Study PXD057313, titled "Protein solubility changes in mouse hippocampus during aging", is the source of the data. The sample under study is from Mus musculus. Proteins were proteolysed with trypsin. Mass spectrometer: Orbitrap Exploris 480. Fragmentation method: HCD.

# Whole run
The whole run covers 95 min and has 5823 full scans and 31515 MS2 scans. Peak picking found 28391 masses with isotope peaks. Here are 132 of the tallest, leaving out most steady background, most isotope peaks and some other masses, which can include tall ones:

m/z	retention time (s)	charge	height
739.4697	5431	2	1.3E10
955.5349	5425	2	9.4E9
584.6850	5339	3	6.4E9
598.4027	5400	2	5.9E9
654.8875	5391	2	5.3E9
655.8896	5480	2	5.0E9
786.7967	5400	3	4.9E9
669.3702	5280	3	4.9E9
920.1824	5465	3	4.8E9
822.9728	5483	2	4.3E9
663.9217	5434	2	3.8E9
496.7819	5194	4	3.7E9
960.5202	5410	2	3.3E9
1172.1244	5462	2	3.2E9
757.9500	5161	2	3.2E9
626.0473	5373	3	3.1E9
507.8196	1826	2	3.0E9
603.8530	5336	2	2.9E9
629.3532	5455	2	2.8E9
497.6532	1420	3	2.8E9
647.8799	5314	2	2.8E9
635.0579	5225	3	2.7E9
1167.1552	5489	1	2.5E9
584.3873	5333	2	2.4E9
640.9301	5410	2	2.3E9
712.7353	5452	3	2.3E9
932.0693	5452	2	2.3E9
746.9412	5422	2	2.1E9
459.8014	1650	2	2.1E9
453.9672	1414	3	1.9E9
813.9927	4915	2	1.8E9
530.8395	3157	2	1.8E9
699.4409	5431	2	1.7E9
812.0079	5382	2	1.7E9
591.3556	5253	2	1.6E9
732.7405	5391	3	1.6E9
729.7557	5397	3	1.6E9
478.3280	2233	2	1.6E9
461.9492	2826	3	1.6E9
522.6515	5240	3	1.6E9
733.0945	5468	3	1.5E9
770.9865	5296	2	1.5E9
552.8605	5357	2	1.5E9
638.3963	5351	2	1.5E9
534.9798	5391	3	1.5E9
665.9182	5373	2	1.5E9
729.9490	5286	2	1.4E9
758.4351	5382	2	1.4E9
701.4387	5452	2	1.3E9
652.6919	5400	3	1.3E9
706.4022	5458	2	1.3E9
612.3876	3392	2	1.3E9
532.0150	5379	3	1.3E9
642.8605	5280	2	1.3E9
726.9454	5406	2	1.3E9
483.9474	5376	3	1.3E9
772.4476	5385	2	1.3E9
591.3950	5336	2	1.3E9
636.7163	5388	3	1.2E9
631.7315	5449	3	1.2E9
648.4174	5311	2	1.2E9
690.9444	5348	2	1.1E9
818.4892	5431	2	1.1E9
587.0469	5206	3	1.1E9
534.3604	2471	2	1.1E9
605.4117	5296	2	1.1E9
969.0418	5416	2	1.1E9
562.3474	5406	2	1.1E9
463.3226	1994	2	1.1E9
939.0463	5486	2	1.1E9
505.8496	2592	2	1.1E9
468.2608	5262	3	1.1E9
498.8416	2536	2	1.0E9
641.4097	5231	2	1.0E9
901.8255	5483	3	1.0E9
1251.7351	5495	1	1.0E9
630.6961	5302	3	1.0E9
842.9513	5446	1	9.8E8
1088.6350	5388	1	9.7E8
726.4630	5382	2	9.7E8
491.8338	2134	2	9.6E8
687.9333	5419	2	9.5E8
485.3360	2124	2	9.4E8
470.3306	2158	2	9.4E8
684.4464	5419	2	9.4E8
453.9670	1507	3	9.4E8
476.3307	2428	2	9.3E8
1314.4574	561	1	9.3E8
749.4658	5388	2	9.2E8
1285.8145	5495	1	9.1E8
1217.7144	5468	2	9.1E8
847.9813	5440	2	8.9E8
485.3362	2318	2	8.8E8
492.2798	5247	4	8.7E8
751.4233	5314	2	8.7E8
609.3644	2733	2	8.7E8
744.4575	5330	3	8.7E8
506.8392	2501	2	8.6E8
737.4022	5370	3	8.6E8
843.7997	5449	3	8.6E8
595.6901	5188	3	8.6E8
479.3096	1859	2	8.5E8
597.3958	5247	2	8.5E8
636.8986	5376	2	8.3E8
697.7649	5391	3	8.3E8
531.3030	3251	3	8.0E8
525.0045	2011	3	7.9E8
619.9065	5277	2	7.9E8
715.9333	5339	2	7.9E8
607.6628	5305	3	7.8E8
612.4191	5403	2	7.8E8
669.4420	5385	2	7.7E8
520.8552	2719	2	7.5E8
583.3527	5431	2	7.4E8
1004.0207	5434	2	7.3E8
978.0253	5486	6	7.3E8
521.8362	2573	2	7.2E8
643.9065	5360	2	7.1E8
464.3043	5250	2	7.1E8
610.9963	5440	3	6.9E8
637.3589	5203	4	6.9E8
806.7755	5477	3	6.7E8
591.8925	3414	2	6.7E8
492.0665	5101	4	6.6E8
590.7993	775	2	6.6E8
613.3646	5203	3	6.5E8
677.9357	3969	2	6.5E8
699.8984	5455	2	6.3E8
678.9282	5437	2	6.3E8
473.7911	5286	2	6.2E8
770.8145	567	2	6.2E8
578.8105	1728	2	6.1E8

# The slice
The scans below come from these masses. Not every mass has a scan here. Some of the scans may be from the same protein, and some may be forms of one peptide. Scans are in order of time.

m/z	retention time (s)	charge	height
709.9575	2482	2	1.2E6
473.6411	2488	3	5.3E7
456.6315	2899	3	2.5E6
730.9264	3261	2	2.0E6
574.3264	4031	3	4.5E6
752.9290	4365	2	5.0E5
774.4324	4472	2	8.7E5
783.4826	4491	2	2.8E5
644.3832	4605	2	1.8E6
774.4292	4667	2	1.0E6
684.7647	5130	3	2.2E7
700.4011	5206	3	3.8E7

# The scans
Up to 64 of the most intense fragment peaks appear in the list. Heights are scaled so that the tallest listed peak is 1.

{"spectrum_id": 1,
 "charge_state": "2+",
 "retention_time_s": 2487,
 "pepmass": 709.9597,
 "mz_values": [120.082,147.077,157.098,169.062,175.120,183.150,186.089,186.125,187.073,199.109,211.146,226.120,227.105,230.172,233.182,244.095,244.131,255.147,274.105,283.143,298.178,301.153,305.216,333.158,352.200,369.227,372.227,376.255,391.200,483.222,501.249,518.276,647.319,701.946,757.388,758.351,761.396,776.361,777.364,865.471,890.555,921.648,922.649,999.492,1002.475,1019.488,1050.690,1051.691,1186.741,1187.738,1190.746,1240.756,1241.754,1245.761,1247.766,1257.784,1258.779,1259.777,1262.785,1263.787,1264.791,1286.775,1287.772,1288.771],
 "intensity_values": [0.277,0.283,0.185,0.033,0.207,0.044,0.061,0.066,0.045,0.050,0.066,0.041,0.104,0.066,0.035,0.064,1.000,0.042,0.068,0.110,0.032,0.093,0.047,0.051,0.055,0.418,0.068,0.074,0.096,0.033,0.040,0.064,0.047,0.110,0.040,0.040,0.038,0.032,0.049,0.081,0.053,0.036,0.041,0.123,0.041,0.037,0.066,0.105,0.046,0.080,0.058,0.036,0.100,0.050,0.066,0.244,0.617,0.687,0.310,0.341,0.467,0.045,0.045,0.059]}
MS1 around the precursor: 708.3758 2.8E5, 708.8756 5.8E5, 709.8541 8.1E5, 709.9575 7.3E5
Top hit: [+304.2071]-ALK[+304.2071]EPPR (prob. 90%)
Source protein: Large ribosomal subunit protein uL11 (Rpl12, P35979)
Fragment annotation: y1 +R = 175.12, y3 +PP = 369.23, b1 +[+304.2071]-A = 376.26, b3 +LK[+304.2071] = 921.65, b4 +E = 1050.69, y2-17 = 255.15, y3-17 = 352.20, tag ion = 305.22, b3 13C = 922.65

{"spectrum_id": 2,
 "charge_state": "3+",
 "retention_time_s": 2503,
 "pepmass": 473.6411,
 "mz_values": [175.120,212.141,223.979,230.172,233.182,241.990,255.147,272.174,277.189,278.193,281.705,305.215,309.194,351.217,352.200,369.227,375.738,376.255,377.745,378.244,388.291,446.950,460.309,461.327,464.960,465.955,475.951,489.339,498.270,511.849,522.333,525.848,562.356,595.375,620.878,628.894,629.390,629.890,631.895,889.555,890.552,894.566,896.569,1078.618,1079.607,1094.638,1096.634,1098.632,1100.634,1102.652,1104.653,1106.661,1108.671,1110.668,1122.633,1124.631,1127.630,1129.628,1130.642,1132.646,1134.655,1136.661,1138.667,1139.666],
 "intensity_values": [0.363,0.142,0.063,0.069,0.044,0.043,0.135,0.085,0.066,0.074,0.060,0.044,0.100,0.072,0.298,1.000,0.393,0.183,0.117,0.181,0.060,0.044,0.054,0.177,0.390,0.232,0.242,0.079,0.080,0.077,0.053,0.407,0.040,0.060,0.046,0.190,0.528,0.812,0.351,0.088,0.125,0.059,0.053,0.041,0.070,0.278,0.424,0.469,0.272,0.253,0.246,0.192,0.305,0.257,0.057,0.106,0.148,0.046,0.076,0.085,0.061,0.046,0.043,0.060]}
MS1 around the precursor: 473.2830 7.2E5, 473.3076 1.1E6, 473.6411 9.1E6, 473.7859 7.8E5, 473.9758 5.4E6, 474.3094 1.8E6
Same neutral mass as scan 1, in a different charge state and at about the same time. The peaks in common include that scan's b1, y1 and y3.
Top hit: [+304.2071]-ALK[+304.2071]EPPR (prob. 99%)
Source protein: Large ribosomal subunit protein uL11 (Rpl12, P35979)
Fragment annotation: y1 +R = 175.12, y2 +P = 272.17, y3 +P = 369.23, y4 +E = 498.27, y6^2 +LK[+304.2071] = 522.33, b1 +[+304.2071]-A = 376.26, b2 +L = 489.34, b3^2 +K[+304.2071] = 461.33, b4^2 +E = 525.85, y2-17 = 255.15, y3-18 = 351.22, y3-17 = 352.20, tag ion = 305.22

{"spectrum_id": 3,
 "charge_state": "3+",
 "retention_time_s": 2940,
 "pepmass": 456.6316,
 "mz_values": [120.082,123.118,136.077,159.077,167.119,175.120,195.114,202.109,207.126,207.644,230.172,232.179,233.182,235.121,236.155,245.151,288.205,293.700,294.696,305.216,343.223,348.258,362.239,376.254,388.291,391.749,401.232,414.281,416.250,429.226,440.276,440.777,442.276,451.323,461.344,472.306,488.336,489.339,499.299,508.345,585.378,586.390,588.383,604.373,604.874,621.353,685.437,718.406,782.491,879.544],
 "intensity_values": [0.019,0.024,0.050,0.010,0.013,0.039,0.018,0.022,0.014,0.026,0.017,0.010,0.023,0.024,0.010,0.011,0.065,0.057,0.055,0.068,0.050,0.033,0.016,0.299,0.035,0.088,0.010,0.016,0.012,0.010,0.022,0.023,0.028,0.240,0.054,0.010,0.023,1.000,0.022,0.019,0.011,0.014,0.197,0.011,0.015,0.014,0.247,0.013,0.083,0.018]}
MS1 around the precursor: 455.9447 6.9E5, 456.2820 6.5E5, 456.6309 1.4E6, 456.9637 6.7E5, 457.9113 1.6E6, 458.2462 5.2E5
Top hit: [+304.2071]-ALPPPHK[+304.2071] (prob. 65%); [+304.2071]-ALPPHPK[+304.2071] (prob. 10%)
The peaks leave doubt about the order of one residue pair.
Fragment annotation (best match): y1 +K[+304.2071] = 451.32, y2 +H = 588.38, y2^2 = 294.70, y3 +P = 685.44, y3^2 = 343.22, y4 +P = 782.49, y4^2 = 391.75, y5 +P = 879.54, y5^2 = 440.28, b1 +[+304.2071]-A = 376.25, b2 +L = 489.34, b3 +P = 586.39, a1 = 348.26, a2 = 461.34, int. PP-28 = 167.12, int. PP = 195.11, int. PH-28 = 207.13, int. PH = 235.12, int. PPPH = 429.23, tag ion = 305.22, y5^2 13C = 440.78

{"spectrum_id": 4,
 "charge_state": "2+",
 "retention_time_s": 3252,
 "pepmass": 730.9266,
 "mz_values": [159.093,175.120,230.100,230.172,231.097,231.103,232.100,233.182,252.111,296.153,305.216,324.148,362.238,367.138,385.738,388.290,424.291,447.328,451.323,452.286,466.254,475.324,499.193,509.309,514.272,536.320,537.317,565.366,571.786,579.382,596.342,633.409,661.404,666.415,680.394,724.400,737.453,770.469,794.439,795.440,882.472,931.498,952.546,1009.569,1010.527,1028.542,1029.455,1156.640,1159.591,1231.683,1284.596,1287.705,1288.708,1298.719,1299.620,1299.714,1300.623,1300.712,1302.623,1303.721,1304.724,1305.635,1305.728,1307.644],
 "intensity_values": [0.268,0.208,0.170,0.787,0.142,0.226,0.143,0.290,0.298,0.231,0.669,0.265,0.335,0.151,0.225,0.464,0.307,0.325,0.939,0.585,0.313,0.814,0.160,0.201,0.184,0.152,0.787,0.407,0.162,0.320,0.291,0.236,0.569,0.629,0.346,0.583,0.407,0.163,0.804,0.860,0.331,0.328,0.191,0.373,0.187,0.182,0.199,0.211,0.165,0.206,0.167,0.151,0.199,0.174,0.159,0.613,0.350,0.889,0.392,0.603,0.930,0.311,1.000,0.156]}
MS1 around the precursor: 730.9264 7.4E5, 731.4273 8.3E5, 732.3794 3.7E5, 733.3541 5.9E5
Top hit: [+304.2071]-FGSQASQK[+304.2071] (prob. 99%)
Source protein: ADP-ribosylation factor GTPase-activating protein 1 (Arfgap1, Q9EPJ9)
Fragment annotation: y1 +K[+304.2071] = 451.32, y2 +Q = 579.38, y3 +S = 666.42, y4 +A = 737.45, y6 +SQ = 952.55, y7 +G = 1009.57, b1 +[+304.2071]-F = 452.29, b2 +G = 509.31, b3 +S = 596.34, b4 +Q = 724.40, b5 +A = 795.44, b6 +S = 882.47, b7 +Q = 1010.53, a1 = 424.29, tag ion = 305.22

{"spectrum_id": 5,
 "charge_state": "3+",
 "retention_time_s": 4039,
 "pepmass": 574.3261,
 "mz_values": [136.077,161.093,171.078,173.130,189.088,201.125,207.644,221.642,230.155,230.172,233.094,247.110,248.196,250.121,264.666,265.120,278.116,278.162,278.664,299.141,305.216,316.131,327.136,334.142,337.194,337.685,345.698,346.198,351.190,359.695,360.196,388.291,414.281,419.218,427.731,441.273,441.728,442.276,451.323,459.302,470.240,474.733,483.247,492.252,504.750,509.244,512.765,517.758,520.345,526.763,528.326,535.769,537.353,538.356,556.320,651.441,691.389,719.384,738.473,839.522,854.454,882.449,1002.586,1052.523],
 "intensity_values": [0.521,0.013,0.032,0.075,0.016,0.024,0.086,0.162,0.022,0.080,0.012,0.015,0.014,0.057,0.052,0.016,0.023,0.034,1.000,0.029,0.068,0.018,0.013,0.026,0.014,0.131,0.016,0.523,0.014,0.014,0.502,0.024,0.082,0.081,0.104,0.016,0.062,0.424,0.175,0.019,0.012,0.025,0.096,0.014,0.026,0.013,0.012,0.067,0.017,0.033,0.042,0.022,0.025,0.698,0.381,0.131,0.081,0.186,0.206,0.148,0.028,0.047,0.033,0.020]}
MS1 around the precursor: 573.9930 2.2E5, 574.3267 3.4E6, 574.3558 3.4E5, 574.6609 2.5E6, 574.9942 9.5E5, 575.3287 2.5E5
Top hit: [+304.2071]-HNYYTSISK[+304.2071] (prob. 99%)
Source protein: Phosphoglycerate mutase 2 (Pgam2, O70250)
Fragment annotation: y1 +K[+304.2071] = 451.32, y2 +S = 538.36, y3 +I = 651.44, y4 +S = 738.47, y5 +T = 839.52, y6 +Y = 1002.59, b1 +[+304.2071]-H = 442.28, b1^2 = 221.64, b2 +N = 556.32, b2^2 = 278.66, b3 +Y = 719.38, b3^2 = 360.20, b4 +Y = 882.45, b4^2 = 441.73, b5^2 +T = 492.25, b6^2 +S = 535.77, y2-18 = 520.35, b3-18^2 = 351.19, b5-18^2 = 483.25, b6-18 = 1052.52, b6-18^2 = 526.76, a1 = 414.28, a2 = 528.33, a3 = 691.39, a4 = 854.45, int. TS-28 = 161.09, int. TS-18 = 171.08, int. SI-28 = 173.13, int. TS = 189.09, int. SI = 201.13, int. YT-18 = 247.11, int. NY-28 = 250.12, int. YT = 265.12, int. NY = 278.12, int. YY-28 = 299.14, int. YY = 327.14, immonium Y = 136.08, tag ion = 305.22

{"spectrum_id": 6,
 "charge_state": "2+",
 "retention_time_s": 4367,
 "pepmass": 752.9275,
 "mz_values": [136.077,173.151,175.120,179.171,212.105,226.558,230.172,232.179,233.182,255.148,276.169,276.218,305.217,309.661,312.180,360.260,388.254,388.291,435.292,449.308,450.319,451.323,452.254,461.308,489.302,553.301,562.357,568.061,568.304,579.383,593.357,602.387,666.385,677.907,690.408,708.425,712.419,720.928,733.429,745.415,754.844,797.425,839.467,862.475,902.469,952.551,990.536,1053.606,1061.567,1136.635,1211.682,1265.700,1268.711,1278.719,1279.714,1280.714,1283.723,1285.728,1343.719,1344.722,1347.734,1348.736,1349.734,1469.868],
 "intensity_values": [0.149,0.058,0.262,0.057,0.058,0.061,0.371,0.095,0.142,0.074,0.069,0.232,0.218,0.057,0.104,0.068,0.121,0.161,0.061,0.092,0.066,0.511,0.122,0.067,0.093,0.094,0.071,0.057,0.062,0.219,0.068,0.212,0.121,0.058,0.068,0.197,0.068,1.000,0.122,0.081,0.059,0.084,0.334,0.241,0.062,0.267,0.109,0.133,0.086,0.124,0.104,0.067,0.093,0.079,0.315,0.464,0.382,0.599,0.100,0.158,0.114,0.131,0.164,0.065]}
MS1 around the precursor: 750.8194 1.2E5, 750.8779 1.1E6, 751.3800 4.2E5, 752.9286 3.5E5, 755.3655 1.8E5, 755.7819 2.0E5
Top hit: [+304.2071]-M[+15.9949]TIMEQK[+304.2071] (prob. 99%)
Source protein: ATP-binding cassette sub-family D member 3 (Abcd3, P55096)
Fragment annotation: y1 +K[+304.2071] = 451.32, y2 +Q = 579.38, y3 +E = 708.43, y4 +M = 839.47, y5 +I = 952.55, y6 +T = 1053.61, b1 +[+304.2071]-M[+15.9949] = 452.25, b2 +T = 553.30, b3 +I = 666.39, b4 +M = 797.43, y2-17 = 562.36, y3-18 = 690.41, b2-64 = 489.30, b3-64 = 602.39, b4-64 = 733.43, b5-64 = 862.48, b6-64 = 990.54, p-64^2 = 720.93, tag ion = 305.22

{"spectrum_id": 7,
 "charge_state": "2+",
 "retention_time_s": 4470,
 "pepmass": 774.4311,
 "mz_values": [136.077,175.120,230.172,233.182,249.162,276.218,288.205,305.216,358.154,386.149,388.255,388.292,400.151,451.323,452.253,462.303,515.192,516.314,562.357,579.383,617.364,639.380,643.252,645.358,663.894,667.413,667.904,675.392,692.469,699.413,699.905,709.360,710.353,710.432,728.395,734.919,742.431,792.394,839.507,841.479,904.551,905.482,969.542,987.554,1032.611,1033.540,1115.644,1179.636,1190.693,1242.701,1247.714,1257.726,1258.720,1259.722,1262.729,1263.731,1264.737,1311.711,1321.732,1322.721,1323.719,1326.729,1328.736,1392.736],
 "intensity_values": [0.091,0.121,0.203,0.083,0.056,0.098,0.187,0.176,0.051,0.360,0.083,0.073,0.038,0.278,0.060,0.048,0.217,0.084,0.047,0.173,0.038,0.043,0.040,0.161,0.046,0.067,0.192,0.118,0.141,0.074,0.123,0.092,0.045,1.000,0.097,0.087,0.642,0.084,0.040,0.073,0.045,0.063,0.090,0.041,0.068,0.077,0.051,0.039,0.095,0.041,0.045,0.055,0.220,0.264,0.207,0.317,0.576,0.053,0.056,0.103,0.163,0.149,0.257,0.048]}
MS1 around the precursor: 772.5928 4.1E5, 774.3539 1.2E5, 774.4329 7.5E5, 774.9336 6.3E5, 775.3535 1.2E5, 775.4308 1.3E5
Top hit: [+304.2071]-M[+15.9949]QEM[+15.9949]LQK[+304.2071] (prob. 90%)
Source protein: Septin-5 (Septin5, Q9Z2Q6)
Fragment annotation: y1 +K[+304.2071] = 451.32, y2 +Q = 579.38, y3 +L = 692.47, y4 +M[+15.9949] = 839.51, b1 +[+304.2071]-M[+15.9949] = 452.25, b3 +QE = 709.36, y2-17 = 562.36, y5-64 = 904.55, y6-64 = 1032.61, b2-64 = 516.31, b3-64 = 645.36, b4-64 = 792.39, b5-64 = 905.48, b6-64 = 1033.54, p-64^2 = 742.43, tag ion = 305.22

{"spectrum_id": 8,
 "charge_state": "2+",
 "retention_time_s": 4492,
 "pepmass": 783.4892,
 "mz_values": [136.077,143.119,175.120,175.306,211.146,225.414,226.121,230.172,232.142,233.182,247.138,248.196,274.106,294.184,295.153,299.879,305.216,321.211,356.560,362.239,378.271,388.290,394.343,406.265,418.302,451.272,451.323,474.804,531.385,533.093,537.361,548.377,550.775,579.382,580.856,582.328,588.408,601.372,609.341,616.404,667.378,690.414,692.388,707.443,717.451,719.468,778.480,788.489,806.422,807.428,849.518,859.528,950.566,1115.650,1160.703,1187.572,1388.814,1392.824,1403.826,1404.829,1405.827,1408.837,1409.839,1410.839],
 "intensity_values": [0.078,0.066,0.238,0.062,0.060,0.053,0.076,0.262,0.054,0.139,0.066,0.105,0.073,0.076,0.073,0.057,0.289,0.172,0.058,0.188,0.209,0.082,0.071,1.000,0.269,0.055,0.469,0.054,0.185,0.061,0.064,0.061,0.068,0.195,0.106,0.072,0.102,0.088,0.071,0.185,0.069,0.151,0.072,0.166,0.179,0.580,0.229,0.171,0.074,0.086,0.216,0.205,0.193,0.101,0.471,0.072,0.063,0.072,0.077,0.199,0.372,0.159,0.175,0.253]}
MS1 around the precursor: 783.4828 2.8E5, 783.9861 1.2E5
Top hit: [+304.2071]-TPLTAAQQK[+304.2071] (prob. 90%)
Source protein: Protein capicua homolog (Cic, Q924A2)
Fragment annotation: y1 +K[+304.2071] = 451.32, y2 +Q = 579.38, y3 +Q = 707.44, y4 +A = 778.48, y5 +A = 849.52, y6 +T = 950.57, y8 +PL = 1160.70, y8^2 = 580.86, b1 +[+304.2071]-T = 406.27, b3 +PL = 616.40, b4 +T = 717.45, b5 +A = 788.49, b6 +A = 859.53, b8 +QQ = 1115.65, y3-17 = 690.41, a1 = 378.27, a3 = 588.41, int. PL = 211.15, int. PLTAAQ = 582.33, tag ion = 305.22

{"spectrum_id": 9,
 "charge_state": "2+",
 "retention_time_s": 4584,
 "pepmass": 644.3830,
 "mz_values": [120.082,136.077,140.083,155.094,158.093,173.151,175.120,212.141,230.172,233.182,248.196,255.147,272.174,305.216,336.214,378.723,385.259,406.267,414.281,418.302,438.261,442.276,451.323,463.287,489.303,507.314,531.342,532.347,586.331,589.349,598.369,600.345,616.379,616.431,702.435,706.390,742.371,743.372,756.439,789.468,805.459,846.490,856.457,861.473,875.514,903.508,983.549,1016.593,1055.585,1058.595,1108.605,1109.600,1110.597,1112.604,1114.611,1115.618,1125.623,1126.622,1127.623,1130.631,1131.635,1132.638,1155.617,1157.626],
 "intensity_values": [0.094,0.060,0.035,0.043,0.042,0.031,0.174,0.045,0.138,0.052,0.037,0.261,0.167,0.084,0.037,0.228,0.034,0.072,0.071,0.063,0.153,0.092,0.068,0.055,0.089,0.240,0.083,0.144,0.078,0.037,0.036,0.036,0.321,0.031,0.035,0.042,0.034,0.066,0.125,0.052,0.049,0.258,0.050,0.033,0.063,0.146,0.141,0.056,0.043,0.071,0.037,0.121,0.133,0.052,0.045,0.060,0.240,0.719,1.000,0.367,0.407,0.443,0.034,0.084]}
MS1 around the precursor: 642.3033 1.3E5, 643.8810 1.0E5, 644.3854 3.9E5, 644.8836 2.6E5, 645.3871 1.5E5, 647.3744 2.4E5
Top hit: [+304.2071]-HGSLGFLPR (prob. 99%)
Source protein: Large ribosomal subunit protein uL3 (Rpl3, P27659)
Fragment annotation: y1 +R = 175.12, y2 +P = 272.17, y3 +L = 385.26, y5 +GF = 589.35, y6 +L = 702.44, y7 +S = 789.47, y8 +G = 846.49, b1 +[+304.2071]-H = 442.28, b3 +GS = 586.33, b5 +LG = 756.44, b5^2 = 378.72, b6 +F = 903.51, b7 +L = 1016.59, y1-17 = 158.09, y2-17 = 255.15, a1 = 414.28, a6 = 875.51, immonium F = 120.08, tag ion = 305.22

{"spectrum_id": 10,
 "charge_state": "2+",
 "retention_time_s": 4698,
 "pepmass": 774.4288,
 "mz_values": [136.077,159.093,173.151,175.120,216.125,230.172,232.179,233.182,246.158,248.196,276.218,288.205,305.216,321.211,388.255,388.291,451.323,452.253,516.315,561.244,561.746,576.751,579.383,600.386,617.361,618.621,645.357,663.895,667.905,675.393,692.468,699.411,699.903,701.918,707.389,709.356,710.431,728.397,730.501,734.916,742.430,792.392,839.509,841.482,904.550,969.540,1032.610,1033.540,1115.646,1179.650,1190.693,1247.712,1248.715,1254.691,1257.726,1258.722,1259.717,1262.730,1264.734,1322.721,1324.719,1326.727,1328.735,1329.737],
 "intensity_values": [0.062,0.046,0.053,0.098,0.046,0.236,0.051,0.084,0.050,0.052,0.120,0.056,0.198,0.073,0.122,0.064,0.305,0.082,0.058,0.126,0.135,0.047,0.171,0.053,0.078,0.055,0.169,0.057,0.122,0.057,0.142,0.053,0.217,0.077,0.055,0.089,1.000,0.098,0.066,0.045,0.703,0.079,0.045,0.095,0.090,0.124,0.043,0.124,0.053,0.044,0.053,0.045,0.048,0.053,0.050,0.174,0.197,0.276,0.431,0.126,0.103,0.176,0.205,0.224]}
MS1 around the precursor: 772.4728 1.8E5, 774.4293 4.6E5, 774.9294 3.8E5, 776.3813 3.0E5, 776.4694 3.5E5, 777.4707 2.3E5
The same precursor as scan 7, but 4 min later. The peaks in common include that scan's b1, b3, y1, y2, y3 and y4.
Top hit: [+304.2071]-M[+15.9949]QEM[+15.9949]LQK[+304.2071] (prob. 90%)
Source protein: Septin-5 (Septin5, Q9Z2Q6)
Fragment annotation: y1 +K[+304.2071] = 451.32, y2 +Q = 579.38, y3 +L = 692.47, y4 +M[+15.9949] = 839.51, b1 +[+304.2071]-M[+15.9949] = 452.25, b3 +QE = 709.36, y5-64 = 904.55, y6-64 = 1032.61, b2-64 = 516.32, b3-64 = 645.36, b4-64 = 792.39, b6-64 = 1033.54, p-64^2 = 742.43, tag ion = 305.22

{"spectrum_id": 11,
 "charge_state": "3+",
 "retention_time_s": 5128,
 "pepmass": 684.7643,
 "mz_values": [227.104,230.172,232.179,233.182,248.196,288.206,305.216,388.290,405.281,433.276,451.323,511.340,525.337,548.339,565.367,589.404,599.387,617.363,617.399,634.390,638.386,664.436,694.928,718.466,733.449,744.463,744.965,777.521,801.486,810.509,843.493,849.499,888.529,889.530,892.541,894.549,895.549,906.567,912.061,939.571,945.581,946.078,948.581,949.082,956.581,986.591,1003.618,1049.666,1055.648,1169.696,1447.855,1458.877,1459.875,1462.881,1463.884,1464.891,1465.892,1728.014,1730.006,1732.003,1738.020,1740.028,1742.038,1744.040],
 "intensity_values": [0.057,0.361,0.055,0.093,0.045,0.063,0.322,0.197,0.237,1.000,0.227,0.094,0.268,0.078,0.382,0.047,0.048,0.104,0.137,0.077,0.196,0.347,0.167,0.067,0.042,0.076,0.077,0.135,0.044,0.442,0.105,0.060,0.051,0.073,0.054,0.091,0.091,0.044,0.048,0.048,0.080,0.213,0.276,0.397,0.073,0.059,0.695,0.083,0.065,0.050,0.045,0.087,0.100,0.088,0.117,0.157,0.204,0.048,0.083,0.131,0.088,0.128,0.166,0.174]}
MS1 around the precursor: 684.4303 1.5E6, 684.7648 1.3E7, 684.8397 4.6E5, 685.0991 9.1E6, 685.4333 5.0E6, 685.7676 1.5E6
Top hit: [+304.2071]-QPSK[+304.2071]PEIVNK[+304.2071] (prob. 99%)
Source protein: CD166 antigen (Alcam, Q61490)
Fragment annotation: y1 +K[+304.2071] = 451.32, y2 +N = 565.37, y3 +V = 664.44, y4 +I = 777.52, y5 +E = 906.57, y6 +P = 1003.62, y7^2 +K[+304.2071] = 718.47, y9^2 +PS = 810.51, b1 +[+304.2071]-Q = 433.28, b3 +PS = 617.36, b4 +K[+304.2071] = 1049.67, b4^2 = 525.34, b6^2 +PE = 638.39, b7^2 +I = 694.93, b8^2 +V = 744.46, b9^2 +N = 801.49, y2-17 = 548.34, y5-17 = 889.53, y6-17 = 986.59, a1 = 405.28, int. PE = 227.10, int. PSK[+304.2071]-18 = 599.39, int. PSK[+304.2071] = 617.40, int. PSK[+304.2071]PE = 843.49, int. PSK[+304.2071]PEI = 956.58, tag ion = 305.22, b8^2 13C = 744.97

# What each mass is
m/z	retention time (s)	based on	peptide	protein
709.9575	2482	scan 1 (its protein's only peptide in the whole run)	[+304.2071]-ALK[+304.2071]EPPR	Rpl12 (rests on one peptide)
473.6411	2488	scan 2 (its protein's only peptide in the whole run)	[+304.2071]-ALK[+304.2071]EPPR	Rpl12 (rests on one peptide)
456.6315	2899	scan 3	[+304.2071]-ALPPPHK[+304.2071] (uncertain)	-
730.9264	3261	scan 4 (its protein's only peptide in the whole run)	[+304.2071]-FGSQASQK[+304.2071]	Arfgap1 (rests on one peptide)
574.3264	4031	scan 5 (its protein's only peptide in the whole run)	[+304.2071]-HNYYTSISK[+304.2071]	Pgam2 (rests on one peptide)
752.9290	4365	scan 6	[+304.2071]-M[+15.9949]TIMEQK[+304.2071]	Abcd3
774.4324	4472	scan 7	[+304.2071]-M[+15.9949]QEM[+15.9949]LQK[+304.2071]	Septin5
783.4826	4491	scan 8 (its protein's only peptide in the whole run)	[+304.2071]-TPLTAAQQK[+304.2071]	Cic (rests on one peptide)
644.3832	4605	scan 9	[+304.2071]-HGSLGFLPR	Rpl3
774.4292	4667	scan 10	[+304.2071]-M[+15.9949]QEM[+15.9949]LQK[+304.2071]	Septin5
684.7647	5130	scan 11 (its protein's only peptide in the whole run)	[+304.2071]-QPSK[+304.2071]PEIVNK[+304.2071]	Alcam (rests on one peptide)
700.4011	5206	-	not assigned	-